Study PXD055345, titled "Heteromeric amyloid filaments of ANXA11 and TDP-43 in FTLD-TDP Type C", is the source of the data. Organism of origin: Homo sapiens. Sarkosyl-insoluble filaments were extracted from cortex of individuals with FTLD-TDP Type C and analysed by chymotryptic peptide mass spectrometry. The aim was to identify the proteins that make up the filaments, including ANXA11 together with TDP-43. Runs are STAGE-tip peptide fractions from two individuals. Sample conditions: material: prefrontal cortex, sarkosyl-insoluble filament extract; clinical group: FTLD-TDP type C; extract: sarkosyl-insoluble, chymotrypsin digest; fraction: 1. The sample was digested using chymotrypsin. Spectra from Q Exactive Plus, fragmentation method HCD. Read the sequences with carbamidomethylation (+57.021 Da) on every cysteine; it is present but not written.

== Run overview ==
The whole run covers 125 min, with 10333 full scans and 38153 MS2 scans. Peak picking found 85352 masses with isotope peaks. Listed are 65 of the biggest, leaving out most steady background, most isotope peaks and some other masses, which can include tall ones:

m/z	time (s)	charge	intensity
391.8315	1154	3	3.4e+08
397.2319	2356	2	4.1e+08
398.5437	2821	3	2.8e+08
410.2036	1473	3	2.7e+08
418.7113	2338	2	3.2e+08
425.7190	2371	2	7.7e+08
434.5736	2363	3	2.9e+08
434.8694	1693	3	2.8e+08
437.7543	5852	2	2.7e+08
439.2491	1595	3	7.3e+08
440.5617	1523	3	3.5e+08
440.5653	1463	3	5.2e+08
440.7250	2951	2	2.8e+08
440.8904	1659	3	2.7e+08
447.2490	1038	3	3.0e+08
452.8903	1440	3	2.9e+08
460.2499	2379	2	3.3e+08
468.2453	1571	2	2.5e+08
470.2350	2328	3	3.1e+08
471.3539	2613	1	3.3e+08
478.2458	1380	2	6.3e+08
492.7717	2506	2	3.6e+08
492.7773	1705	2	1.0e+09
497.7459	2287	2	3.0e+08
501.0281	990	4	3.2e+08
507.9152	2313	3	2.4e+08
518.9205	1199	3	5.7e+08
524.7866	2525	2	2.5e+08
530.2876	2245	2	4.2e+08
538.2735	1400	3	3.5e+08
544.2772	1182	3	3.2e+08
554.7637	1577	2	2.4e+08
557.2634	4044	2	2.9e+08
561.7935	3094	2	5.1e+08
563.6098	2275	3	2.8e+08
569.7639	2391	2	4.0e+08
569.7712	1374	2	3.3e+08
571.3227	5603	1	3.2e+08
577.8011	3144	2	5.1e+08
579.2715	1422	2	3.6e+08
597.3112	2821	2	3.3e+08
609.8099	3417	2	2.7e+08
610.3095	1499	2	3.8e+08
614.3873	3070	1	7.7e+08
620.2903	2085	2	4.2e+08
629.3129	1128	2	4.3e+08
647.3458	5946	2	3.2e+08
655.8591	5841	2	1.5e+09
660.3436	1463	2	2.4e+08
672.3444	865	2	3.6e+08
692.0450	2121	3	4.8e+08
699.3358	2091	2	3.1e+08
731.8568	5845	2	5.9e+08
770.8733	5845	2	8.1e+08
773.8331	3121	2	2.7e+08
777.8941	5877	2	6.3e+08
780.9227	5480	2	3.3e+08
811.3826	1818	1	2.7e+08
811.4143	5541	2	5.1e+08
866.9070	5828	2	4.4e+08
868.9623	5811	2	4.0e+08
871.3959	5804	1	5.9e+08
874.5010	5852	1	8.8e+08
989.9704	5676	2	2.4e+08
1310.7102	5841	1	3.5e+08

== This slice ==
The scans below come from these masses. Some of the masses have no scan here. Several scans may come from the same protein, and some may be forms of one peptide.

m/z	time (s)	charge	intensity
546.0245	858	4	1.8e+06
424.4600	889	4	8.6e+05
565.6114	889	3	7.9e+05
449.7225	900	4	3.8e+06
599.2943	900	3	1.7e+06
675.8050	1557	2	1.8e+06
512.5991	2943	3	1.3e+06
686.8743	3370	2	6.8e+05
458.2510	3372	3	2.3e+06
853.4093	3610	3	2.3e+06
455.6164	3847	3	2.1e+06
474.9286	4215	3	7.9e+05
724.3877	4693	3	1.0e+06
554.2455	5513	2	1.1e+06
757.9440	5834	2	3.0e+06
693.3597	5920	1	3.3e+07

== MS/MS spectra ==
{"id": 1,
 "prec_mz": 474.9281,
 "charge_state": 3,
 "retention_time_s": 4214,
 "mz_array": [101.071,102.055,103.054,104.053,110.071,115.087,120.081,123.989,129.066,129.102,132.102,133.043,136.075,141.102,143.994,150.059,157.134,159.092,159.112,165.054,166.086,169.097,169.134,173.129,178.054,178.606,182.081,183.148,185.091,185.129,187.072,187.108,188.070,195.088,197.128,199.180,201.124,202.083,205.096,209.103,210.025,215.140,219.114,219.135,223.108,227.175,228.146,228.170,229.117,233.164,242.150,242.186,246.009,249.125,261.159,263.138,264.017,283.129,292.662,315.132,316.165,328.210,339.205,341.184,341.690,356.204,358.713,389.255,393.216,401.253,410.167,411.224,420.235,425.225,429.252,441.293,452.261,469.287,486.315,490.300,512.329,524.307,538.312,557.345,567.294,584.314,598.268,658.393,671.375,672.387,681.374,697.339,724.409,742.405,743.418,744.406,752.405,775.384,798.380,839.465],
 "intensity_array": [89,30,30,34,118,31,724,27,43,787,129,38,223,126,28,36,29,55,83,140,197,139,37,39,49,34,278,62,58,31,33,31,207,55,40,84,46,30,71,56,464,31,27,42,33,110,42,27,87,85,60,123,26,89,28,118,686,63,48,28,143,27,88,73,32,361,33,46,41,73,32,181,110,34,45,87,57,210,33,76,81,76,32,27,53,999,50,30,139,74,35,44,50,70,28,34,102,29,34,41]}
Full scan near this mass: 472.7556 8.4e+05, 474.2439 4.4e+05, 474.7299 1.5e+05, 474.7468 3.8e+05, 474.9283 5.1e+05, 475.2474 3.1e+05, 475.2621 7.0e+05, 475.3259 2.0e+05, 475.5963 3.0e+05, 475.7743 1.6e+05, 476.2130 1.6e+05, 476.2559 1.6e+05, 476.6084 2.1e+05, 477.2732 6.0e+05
Assignments: [(182.081, "y1"), (283.129, "y2"), (411.224, "y3"), (524.307, "y4"), (671.375, "y5"), (742.405, "y6"), (839.465, "y7"), (420.235, "y7(2+)"), (228.146, "b2"), (356.204, "b3"), (178.606, "b3(2+)"), (469.287, "b4"), (584.314, "b5"), (292.662, "b5(2+)"), (681.374, "b6"), (341.184, "b6(2+)"), (752.405, "b7"), (393.216, "y3-H2O"), (724.409, "y6-H2O"), (452.261, "b4-NH3"), (567.294, "b5-NH3"), (328.210, "a3"), (441.293, "a4"), (316.165, "internal PAF"), (389.255, "internal FIK"), (429.252, "internal PAFI"), (490.300, "internal FIKT"), (557.345, "internal PAFIK"), (658.393, "internal PAFIKT"), (101.071, "imm(Q)"), (120.081, "imm(F)"), (136.075, "imm(Y)")]
Candidate peptides:
1) RAQLDPAFIKTY 99%

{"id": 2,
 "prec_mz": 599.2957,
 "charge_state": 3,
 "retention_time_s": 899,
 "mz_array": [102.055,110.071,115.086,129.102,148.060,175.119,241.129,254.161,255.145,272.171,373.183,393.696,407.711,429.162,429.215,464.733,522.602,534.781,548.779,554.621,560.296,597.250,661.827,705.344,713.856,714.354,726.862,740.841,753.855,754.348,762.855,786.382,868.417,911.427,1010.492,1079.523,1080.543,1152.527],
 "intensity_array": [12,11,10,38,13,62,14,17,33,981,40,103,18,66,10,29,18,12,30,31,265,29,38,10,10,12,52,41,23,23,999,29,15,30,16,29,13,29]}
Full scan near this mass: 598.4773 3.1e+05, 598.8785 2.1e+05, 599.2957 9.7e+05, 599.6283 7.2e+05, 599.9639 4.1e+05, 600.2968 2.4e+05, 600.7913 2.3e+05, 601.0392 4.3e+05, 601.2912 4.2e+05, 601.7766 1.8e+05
Assignments: [(175.119, "y1"), (272.171, "y2"), (868.417, "y8"), (1010.492, "y10"), (373.183, "b3"), (786.382, "b7"), (393.696, "b7(2+)"), (429.215, "b8(2+)"), (464.733, "b9(2+)"), (548.779, "b11(2+)"), (661.827, "b13(2+)"), (705.344, "b14(2+)"), (762.855, "b15(2+)"), (254.161, "y2-H2O"), (255.145, "y2-NH3"), (241.129, "b2-NH3"), (911.427, "b9-NH3"), (1079.523, "b11-NH3"), (753.855, "b15-H2O(2+)"), (429.162, "internal PESD"), (597.250, "internal PAPESD"), (102.055, "imm(E)")]
Candidate peptides:
1) TRDARADAAPAPESDPR 99%

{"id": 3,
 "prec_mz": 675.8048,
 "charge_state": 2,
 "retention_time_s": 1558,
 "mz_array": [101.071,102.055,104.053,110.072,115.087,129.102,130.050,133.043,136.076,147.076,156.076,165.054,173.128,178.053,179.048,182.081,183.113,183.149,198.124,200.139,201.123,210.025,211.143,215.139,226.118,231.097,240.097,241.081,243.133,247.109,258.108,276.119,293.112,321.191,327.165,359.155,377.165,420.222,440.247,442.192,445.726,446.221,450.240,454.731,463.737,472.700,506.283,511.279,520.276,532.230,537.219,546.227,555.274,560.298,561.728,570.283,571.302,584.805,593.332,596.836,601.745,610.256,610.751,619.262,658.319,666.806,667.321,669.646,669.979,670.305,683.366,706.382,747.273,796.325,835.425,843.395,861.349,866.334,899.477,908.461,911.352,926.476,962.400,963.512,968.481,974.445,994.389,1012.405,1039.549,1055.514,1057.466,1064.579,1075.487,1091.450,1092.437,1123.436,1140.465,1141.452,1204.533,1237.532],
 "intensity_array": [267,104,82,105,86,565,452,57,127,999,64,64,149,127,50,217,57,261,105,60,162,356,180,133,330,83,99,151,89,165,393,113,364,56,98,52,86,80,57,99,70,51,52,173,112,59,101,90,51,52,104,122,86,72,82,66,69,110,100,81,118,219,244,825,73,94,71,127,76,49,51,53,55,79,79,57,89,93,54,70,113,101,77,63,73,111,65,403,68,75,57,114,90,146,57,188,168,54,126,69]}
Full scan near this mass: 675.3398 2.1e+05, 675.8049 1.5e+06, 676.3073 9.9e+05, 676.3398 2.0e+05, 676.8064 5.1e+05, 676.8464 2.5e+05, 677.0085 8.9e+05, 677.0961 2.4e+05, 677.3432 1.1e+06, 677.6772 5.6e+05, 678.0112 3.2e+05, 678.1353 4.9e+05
Assignments: [(147.076, "y1"), (276.119, "y2"), (377.165, "y3"), (796.325, "y6"), (911.352, "y7"), (1012.405, "y8"), (1140.465, "y9"), (1237.532, "y10"), (619.262, "y10(2+)"), (211.143, "b2"), (440.247, "b4"), (555.274, "b5"), (683.366, "b6"), (843.395, "b7"), (974.445, "b8"), (1075.487, "b9"), (1204.533, "b10"), (130.050, "y1-NH3"), (258.108, "y2-H2O"), (359.155, "y3-H2O"), (994.389, "y8-H2O"), (1123.436, "y9-NH3"), (561.728, "y9-H2O(2+)"), (610.256, "y10-H2O(2+)"), (610.751, "y10-NH3(2+)"), (321.191, "b3-H2O"), (1057.466, "b9-H2O"), (183.149, "a2"), (666.806, "prec-H2O(2+)"), (198.124, "internal PQ-CO"), (226.118, "internal PQ"), (231.097, "internal TE"), (327.165, "internal PQT"), (442.192, "internal PQTD"), (570.283, "internal PQTDK"), (101.071, "imm(Q)"), (102.055, "imm(E)"), (104.053, "imm(M)"), (133.043, "imm(C(cam))")]
Candidate peptides:
1) LPQTDKCMTEQ 99%

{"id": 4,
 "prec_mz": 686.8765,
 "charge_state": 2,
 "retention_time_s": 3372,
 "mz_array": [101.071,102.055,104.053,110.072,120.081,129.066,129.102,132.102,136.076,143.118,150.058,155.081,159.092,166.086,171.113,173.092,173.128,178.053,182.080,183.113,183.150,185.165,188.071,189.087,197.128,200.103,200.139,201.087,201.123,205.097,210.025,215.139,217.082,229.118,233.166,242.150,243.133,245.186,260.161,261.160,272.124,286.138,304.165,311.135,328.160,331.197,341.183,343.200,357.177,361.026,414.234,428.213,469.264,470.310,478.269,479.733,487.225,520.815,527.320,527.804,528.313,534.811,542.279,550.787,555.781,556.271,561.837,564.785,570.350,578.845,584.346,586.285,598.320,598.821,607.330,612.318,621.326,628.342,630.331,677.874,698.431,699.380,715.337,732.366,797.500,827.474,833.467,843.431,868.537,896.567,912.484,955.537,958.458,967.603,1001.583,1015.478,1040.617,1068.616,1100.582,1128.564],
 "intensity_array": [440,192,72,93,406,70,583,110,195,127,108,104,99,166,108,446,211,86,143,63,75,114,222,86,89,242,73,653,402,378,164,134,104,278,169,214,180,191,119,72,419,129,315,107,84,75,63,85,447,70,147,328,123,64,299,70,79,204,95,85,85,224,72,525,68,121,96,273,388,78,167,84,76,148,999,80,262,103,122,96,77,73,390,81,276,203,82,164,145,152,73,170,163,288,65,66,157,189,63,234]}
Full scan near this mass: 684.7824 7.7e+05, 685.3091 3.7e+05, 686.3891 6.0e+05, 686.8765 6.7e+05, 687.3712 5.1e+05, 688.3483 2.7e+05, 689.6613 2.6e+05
Assignments: [(132.102, "y1"), (245.186, "y2"), (217.082, "b2"), (487.225, "b4"), (715.337, "b6"), (843.431, "b7"), (958.458, "b8"), (479.733, "b8(2+)"), (1015.478, "b9"), (1128.564, "b10"), (564.785, "b10(2+)"), (621.326, "b11(2+)"), (555.781, "b10-H2O(2+)"), (556.271, "b10-NH3(2+)"), (612.318, "b11-H2O(2+)"), (189.087, "a2"), (677.874, "prec-H2O(2+)"), (102.055, "imm(E)")]
Candidate peptides:
1) SENRVEKDGLIL 90%
Probable second peptide in the scan: AEAVTRAKQIVW [z=2] - b2 201.087, y1 205.097, b3 272.124, y2 304.165, b6 628.342, b7 699.380, b8 827.474, b9 955.537, y8 1001.583, b10 1068.616

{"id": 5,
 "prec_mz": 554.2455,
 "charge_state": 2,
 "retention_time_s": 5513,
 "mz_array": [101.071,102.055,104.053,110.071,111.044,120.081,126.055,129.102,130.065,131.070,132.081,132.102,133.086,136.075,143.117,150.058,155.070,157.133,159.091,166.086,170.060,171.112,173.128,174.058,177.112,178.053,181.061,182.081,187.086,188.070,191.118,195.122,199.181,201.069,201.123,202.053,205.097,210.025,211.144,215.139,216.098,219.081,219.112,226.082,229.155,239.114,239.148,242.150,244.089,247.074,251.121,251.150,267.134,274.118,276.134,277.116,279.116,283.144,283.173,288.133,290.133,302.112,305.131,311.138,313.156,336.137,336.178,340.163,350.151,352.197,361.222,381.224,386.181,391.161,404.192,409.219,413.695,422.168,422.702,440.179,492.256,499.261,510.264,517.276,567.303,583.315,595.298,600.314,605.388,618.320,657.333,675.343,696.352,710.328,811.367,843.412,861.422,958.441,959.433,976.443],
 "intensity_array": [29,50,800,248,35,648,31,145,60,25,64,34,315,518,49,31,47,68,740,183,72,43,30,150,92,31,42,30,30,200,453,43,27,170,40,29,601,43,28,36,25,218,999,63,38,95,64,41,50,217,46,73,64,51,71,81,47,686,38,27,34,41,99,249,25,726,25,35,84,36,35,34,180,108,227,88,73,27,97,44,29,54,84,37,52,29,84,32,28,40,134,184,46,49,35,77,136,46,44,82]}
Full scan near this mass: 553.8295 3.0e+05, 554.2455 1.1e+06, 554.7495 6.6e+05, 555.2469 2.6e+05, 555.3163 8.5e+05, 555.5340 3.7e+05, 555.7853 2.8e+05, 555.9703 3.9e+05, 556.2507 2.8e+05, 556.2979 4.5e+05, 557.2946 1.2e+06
Assignments: [(166.086, "y1"), (267.134, "y2"), (404.192, "y3"), (517.276, "y4"), (618.320, "y5"), (675.343, "y6"), (861.422, "y7"), (976.443, "y8"), (247.074, "b2"), (386.181, "y3-H2O"), (499.261, "y4-H2O"), (600.314, "y5-H2O"), (657.333, "y6-H2O"), (843.412, "y7-H2O"), (958.441, "y8-H2O"), (219.081, "a2"), (352.197, "internal TLH"), (409.219, "internal GTLH"), (104.053, "imm(M)"), (110.071, "imm(H)"), (120.081, "imm(F)"), (159.091, "imm(W)")]
Candidate peptides:
1) MDWGTLHTF 90%

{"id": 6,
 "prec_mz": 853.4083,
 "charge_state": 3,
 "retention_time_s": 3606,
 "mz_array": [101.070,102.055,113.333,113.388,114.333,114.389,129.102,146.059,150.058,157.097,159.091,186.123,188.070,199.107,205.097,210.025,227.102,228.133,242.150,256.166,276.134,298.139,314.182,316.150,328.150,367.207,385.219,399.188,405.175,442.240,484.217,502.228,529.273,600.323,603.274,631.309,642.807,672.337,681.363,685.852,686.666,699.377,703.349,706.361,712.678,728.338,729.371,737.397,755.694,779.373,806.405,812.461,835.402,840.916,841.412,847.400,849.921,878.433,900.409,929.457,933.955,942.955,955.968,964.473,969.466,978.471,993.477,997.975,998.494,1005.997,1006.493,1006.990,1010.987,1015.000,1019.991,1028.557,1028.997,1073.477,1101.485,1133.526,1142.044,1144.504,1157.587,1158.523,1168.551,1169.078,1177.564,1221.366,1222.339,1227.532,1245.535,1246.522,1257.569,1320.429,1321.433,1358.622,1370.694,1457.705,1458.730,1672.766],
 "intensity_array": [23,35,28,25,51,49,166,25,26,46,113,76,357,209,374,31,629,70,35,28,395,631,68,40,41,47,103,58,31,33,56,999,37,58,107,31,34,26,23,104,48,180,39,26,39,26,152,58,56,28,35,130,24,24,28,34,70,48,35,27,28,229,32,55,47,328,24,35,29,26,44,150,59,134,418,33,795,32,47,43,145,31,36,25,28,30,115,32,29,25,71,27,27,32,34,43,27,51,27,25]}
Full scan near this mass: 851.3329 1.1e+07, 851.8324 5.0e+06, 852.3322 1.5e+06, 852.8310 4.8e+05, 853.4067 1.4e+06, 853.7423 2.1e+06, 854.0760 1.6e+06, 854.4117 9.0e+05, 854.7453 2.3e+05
Assignments: [(205.097, "y1"), (276.134, "y2"), (405.175, "y3"), (502.228, "y4"), (603.274, "y5"), (1101.485, "y11"), (314.182, "b4"), (385.219, "b5"), (442.240, "b6"), (529.273, "b7"), (699.377, "b9"), (812.461, "b10"), (1157.587, "b13"), (1370.694, "b15"), (685.852, "b15(2+)"), (729.371, "b16(2+)"), (806.405, "b18(2+)"), (849.921, "b19(2+)"), (878.433, "b20(2+)"), (942.955, "b21(2+)"), (978.471, "b22(2+)"), (1028.997, "b23(2+)"), (1142.044, "b25(2+)"), (1177.564, "b26(2+)"), (484.217, "y4-H2O"), (367.207, "b5-H2O"), (681.363, "b9-H2O"), (840.916, "b19-H2O(2+)"), (841.412, "b19-NH3(2+)"), (933.955, "b21-H2O(2+)"), (969.466, "b22-H2O(2+)"), (1019.991, "b23-H2O(2+)"), (1133.526, "b25-NH3(2+)"), (1168.551, "b26-H2O(2+)"), (101.070, "a2"), (847.400, "prec-H2O(3+)"), (186.123, "internal GK"), (199.107, "internal TP"), (227.102, "internal PE"), (298.139, "internal PEA"), (328.150, "internal TPE"), (399.188, "internal EATP"), (102.055, "imm(E)"), (159.091, "imm(W)")]
Candidate peptides:
1) AGGKAGSAVISEEGRSPGSGEATPEAW 99%

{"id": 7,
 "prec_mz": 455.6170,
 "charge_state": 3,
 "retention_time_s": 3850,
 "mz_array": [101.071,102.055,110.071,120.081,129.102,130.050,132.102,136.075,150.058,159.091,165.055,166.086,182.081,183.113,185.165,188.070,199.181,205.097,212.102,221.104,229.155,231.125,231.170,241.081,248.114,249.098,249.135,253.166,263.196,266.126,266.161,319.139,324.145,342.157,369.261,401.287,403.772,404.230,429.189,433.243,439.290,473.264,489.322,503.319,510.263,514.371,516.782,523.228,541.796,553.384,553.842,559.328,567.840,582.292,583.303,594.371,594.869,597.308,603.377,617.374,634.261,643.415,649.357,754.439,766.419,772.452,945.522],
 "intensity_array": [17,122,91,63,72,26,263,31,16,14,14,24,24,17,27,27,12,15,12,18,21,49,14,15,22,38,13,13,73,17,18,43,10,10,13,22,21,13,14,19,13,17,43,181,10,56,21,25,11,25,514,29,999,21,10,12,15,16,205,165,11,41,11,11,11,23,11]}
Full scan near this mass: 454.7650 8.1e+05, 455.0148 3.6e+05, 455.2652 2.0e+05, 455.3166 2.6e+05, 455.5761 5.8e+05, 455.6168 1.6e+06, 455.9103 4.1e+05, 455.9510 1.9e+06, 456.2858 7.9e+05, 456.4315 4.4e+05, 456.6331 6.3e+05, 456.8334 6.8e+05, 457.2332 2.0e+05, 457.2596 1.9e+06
Assignments: [(132.102, "y1"), (231.170, "y2"), (369.261, "b3"), (553.384, "b5"), (403.772, "b7(2+)"), (439.290, "b8(2+)"), (503.319, "b9(2+)"), (567.840, "b10(2+)"), (617.374, "b11(2+)"), (559.328, "b10-NH3(2+)"), (185.165, "a2"), (101.071, "imm(Q)"), (102.055, "imm(E)")]
Candidate peptides:
1) VIRALPRAQEVL 99%

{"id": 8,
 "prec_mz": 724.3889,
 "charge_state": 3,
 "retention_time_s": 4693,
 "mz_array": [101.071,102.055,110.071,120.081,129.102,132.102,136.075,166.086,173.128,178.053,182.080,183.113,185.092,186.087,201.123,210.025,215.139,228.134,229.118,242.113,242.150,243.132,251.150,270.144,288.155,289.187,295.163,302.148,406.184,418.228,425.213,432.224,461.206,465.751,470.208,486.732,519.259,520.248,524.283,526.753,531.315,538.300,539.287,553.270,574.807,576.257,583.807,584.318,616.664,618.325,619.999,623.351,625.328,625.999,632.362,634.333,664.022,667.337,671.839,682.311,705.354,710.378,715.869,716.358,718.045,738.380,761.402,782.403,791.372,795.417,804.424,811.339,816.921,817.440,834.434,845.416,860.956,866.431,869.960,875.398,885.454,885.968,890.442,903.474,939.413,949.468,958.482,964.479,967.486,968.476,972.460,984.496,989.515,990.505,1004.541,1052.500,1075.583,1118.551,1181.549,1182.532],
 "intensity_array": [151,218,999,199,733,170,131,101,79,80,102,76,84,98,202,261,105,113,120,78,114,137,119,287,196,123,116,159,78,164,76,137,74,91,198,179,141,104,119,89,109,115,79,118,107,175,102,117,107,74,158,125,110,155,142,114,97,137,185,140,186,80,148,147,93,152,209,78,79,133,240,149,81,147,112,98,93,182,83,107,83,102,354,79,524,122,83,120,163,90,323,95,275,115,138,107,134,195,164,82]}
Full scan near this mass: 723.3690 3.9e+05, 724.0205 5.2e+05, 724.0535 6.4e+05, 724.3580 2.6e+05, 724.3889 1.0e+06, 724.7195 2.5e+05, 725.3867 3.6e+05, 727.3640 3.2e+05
Assignments: [(182.080, "y1"), (295.163, "y2"), (432.224, "y3"), (519.259, "y4"), (618.325, "y5"), (705.354, "y6"), (804.424, "y7"), (1004.541, "y9"), (1075.583, "y10"), (816.921, "y16(2+)"), (885.454, "y17(2+)"), (288.155, "b3"), (538.300, "b5"), (667.337, "b6"), (738.380, "b7"), (866.431, "b9"), (967.486, "b10"), (583.807, "b12(2+)"), (634.333, "b13(2+)"), (869.960, "b18(2+)"), (270.144, "b3-H2O"), (949.468, "b10-H2O"), (539.287, "b11-H2O(2+)"), (574.807, "b12-H2O(2+)"), (625.328, "b13-H2O(2+)"), (817.440, "b17-H2O(2+)"), (860.956, "b18-H2O(2+)"), (710.378, "a7"), (718.045, "prec-H2O(3+)"), (102.055, "imm(E)"), (110.071, "imm(H)"), (136.075, "imm(Y)")]
Candidate peptides:
1) SSLLHEAGATKATVVSVSHIY at M+1 99%

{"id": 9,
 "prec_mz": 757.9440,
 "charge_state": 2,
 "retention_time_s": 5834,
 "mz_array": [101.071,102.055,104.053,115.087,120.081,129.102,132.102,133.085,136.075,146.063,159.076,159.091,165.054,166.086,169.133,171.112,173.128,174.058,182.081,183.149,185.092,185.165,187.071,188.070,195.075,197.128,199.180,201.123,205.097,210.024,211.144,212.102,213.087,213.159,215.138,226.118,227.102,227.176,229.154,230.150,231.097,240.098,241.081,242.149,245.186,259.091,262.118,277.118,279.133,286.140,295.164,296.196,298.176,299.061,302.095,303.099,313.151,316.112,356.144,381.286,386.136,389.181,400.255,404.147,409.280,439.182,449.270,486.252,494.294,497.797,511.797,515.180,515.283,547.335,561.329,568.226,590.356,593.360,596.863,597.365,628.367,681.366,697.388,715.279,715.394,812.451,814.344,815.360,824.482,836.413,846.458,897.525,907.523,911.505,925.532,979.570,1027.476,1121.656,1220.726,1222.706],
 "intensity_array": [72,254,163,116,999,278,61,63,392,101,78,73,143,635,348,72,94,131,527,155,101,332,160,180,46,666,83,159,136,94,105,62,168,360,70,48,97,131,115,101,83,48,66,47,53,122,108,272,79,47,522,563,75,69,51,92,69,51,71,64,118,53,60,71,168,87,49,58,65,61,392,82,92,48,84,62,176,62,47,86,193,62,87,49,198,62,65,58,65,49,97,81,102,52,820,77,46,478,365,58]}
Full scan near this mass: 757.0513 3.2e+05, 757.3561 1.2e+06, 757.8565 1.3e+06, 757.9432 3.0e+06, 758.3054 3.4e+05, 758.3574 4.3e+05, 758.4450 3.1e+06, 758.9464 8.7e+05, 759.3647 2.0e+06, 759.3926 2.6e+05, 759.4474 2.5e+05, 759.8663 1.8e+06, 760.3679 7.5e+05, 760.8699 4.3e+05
Assignments: [(182.081, "y1"), (295.164, "y2"), (590.356, "y5"), (230.150, "b2"), (400.255, "b4"), (515.283, "b5"), (628.367, "b6"), (715.394, "b7"), (812.451, "b8"), (925.532, "b9"), (511.797, "b10(2+)"), (1121.656, "b11"), (561.329, "b11(2+)"), (1220.726, "b12"), (697.388, "b7-H2O"), (907.523, "b9-H2O"), (286.140, "internal VAD"), (296.196, "internal PVV"), (298.176, "internal LSP"), (409.280, "internal IPVV"), (136.075, "imm(Y)")]
Candidate peptides:
1) TKVADLSPIPVVLY 99%

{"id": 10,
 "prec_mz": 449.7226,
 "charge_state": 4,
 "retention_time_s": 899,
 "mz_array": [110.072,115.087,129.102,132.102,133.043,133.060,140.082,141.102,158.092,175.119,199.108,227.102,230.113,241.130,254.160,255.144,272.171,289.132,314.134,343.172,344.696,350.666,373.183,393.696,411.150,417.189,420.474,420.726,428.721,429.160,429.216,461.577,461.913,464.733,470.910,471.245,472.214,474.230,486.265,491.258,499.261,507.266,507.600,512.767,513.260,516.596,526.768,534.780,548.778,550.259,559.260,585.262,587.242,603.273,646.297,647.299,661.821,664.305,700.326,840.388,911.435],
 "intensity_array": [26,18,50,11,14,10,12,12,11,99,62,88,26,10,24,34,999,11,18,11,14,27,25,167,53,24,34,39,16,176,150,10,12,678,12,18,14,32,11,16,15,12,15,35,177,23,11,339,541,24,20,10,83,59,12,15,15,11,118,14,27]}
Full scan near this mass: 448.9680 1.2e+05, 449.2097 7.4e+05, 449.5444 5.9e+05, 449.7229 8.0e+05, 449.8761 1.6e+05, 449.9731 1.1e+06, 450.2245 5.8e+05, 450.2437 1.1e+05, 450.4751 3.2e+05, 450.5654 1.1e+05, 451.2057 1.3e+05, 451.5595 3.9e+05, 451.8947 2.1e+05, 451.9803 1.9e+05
Same neutral mass as scan 2, at another charge and at about the same time. Recurring here: that scan's b3, b7(2+), b8(2+), b9(2+), b11(2+), b13(2+), y1 and y2.
Assignments: [(175.119, "y1"), (272.171, "y2"), (474.230, "y4"), (603.273, "y5"), (700.326, "y6"), (350.666, "y6(2+)"), (373.183, "b3"), (393.696, "b7(2+)"), (429.216, "b8(2+)"), (464.733, "b9(2+)"), (513.260, "b10(2+)"), (548.778, "b11(2+)"), (661.821, "b13(2+)"), (158.092, "y1-NH3"), (254.160, "y2-H2O"), (255.144, "y2-NH3"), (585.262, "y5-H2O"), (241.130, "b2-NH3"), (840.388, "b8-NH3"), (911.435, "b9-NH3"), (199.108, "internal PE-CO"), (227.102, "internal PE"), (314.134, "internal PES"), (343.172, "internal RDA"), (429.160, "internal PESD")]
Candidate peptides:
1) TRDARADAAPAPESDPR 99%

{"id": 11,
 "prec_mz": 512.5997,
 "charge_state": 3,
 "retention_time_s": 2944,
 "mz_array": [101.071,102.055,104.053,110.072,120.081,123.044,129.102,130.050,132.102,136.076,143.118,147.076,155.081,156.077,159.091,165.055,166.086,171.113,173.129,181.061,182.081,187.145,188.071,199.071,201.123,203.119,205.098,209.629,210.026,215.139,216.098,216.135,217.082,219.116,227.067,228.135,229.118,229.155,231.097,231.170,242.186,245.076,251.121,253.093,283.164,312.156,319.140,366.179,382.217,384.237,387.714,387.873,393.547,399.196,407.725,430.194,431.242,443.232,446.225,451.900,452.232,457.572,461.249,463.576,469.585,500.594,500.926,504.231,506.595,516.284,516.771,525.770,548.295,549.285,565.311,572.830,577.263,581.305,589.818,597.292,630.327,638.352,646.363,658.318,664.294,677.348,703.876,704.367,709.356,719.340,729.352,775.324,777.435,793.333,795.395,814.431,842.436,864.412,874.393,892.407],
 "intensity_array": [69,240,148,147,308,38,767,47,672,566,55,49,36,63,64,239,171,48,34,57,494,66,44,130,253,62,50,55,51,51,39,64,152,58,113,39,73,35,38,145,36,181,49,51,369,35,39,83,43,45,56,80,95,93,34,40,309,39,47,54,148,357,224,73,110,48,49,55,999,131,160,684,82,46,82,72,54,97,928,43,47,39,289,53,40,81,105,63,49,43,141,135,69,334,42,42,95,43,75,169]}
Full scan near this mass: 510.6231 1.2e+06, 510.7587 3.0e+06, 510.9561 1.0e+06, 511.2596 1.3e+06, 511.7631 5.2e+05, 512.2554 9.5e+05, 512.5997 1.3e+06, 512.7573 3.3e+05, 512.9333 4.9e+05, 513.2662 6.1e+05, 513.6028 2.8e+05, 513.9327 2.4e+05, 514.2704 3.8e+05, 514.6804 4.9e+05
Assignments: [(166.086, "y1"), (565.311, "y4"), (283.164, "y4(2+)"), (461.249, "y7(2+)"), (525.770, "y8(2+)"), (589.818, "y9(2+)"), (393.547, "y9(3+)"), (646.363, "y10(2+)"), (431.242, "y10(3+)"), (703.876, "y11(2+)"), (469.585, "y11(3+)"), (245.076, "b2"), (729.352, "b6"), (842.436, "b7"), (548.295, "y4-NH3"), (677.348, "y5-NH3"), (516.771, "y8-H2O(2+)"), (581.305, "y9-NH3(2+)"), (227.067, "b2-H2O"), (597.292, "b5-H2O"), (102.055, "a1"), (217.082, "a2"), (814.431, "a7"), (506.595, "prec-H2O(3+)"), (120.081, "imm(F)")]
Candidate peptides:
1) EDIKENLESRRF 99%
Probable second peptide in the scan: SKTEMSEVL [z=2] - y1 132.102, b2 216.135, y2 231.170, b4 446.225, b5 577.263, b6 664.294, b8 892.407

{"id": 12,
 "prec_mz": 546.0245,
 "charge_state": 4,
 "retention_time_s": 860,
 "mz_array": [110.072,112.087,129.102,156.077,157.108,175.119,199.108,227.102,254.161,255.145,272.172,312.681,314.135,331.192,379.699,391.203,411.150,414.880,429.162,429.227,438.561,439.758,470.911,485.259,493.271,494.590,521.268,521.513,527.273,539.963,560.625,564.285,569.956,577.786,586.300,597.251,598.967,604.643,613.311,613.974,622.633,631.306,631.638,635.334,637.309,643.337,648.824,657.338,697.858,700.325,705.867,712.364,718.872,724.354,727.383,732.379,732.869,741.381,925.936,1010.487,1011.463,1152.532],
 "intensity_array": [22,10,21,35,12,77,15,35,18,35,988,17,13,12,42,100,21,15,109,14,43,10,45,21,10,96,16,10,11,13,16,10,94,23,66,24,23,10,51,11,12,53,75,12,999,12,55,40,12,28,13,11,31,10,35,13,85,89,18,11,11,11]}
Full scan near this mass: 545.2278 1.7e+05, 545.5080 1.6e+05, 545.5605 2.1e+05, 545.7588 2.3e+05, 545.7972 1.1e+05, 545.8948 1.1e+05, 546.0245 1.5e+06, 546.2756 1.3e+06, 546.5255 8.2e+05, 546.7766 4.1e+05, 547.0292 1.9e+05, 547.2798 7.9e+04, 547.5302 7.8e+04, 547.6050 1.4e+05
Compared with scan 2, this peptide measures about 385.20 Da heavier. Recurring here: that scan's y1, y2 and y10. Moved by the same mass, divided by the ion's charge: that scan's b7(2+) to 586.300 (b11(2+) here), b9(2+) to 657.338 (b13(2+) here), b11(2+) to 741.381 (b15(2+) here).
Assignments: [(175.119, "y1"), (272.172, "y2"), (700.325, "y6"), (1010.487, "y10"), (379.699, "b7(2+)"), (493.271, "b9(2+)"), (586.300, "b11(2+)"), (391.203, "b11(3+)"), (414.880, "b12(3+)"), (657.338, "b13(2+)"), (438.561, "b13(3+)"), (705.867, "b14(2+)"), (470.911, "b14(3+)"), (741.381, "b15(2+)"), (494.590, "b15(3+)"), (569.956, "b17(3+)"), (598.967, "b18(3+)"), (637.309, "b19(3+)"), (157.108, "y1-H2O"), (254.161, "y2-H2O"), (255.145, "y2-NH3"), (577.786, "b11-NH3(2+)"), (613.311, "b12-NH3(2+)"), (648.824, "b13-NH3(2+)"), (732.379, "b15-H2O(2+)"), (732.869, "b15-NH3(2+)"), (199.108, "internal PE-CO"), (227.102, "internal PE"), (314.135, "internal PES"), (429.162, "internal PESD"), (597.251, "internal PAPESD"), (112.087, "imm(R-NH3)")]
Candidate peptides:
1) RAGTTRDARADAAPAPESDPR 99%

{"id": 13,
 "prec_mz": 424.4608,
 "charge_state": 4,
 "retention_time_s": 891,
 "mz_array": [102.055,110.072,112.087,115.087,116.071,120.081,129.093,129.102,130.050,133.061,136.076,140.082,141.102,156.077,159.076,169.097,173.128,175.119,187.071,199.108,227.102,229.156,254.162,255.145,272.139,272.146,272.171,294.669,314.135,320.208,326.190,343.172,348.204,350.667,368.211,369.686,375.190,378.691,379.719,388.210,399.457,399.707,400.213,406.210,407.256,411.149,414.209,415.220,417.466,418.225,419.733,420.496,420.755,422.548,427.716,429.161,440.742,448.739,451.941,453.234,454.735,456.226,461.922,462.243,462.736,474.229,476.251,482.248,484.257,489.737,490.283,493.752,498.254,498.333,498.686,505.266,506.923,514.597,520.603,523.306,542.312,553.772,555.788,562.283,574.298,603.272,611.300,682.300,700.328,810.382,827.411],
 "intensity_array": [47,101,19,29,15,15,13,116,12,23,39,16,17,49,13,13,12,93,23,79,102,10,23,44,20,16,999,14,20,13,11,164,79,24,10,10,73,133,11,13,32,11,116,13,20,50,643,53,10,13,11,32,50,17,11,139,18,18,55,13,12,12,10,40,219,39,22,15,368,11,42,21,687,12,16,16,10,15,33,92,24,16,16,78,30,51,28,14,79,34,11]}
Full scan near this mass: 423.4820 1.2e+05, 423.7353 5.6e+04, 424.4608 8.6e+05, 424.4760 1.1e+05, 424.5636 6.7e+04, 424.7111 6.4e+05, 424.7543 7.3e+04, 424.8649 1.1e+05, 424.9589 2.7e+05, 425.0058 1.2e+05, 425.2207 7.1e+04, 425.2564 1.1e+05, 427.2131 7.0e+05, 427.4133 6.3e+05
Relative to scan 10, this peptide measures about 101.05 Da lighter. Recurring here: scan 10's y1, y2, y4, y5, y6 and y6(2+). Moved by the same mass, divided by the ion's charge: that scan's b3 to 272.139 (b2 here), b8(2+) to 378.691 (b7(2+) here), b9(2+) to 414.209 (b8(2+) here), b10(2+) to 462.736 (b9(2+) here), b11(2+) to 498.254 (b10(2+) here).
Assignments: [(175.119, "y1"), (272.171, "y2"), (474.229, "y4"), (603.272, "y5"), (700.328, "y6"), (350.667, "y6(2+)"), (272.139, "b2"), (343.172, "b3"), (378.691, "b7(2+)"), (827.411, "b8"), (414.209, "b8(2+)"), (462.736, "b9(2+)"), (498.254, "b10(2+)"), (611.300, "b12(2+)"), (254.162, "y2-H2O"), (255.145, "y2-NH3"), (482.248, "b4-NH3"), (369.686, "b7-H2O(2+)"), (810.382, "b8-NH3"), (489.737, "b10-NH3(2+)"), (141.102, "internal AP-CO"), (159.076, "internal DA-CO"), (169.097, "internal AP"), (187.071, "internal DA"), (199.108, "internal PE-CO"), (227.102, "internal PE"), (314.135, "internal PES"), (429.161, "internal PESD"), (102.055, "imm(E)"), (112.087, "imm(R-NH3)")]
Candidate peptides:
1) RDARADAAPAPESDPR 99%

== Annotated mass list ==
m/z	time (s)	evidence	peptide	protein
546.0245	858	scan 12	RAGTTRDARADAAPAPESDPR	DGKQ
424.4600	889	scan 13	RDARADAAPAPESDPR	DGKQ
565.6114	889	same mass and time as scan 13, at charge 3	RDARADAAPAPESDPR	DGKQ
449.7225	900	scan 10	TRDARADAAPAPESDPR	DGKQ
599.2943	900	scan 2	TRDARADAAPAPESDPR	DGKQ
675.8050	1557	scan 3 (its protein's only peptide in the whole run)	LPQTDKCMTEQ	PTGDS (rests on one peptide)
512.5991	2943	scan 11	EDIKENLESRRF	MPST
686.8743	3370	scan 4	SENRVEKDGLIL	PARK7
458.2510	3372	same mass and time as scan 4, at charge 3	SENRVEKDGLIL	PARK7
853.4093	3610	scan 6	AGGKAGSAVISEEGRSPGSGEATPEAW	DGKQ
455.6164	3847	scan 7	VIRALPRAQEVL	DGKQ
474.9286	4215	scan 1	RAQLDPAFIKTY	MPST
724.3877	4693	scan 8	SSLLHEAGATKATVVSVSHIY at M+1	DGKQ
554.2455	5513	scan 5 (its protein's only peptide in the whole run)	MDWGTLHTF	GJB6 (rests on one peptide)
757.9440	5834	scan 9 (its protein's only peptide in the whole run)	TKVADLSPIPVVLY	HOGA1 (rests on one peptide)
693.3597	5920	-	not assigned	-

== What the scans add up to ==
- Scans 1 and 11: 2 peptides of 3-mercaptopyruvate sulfurtransferase (MPST, P25325). These scans cover residues 155-178 of its 297 residues.
- Scans 2, 6, 7, 8, 10, 12 and 13: 6 peptides of Diacylglycerol kinase theta (DGKQ, P52824). These scans cover residues 361-399, 516-536 and 922-942 of its 942 residues.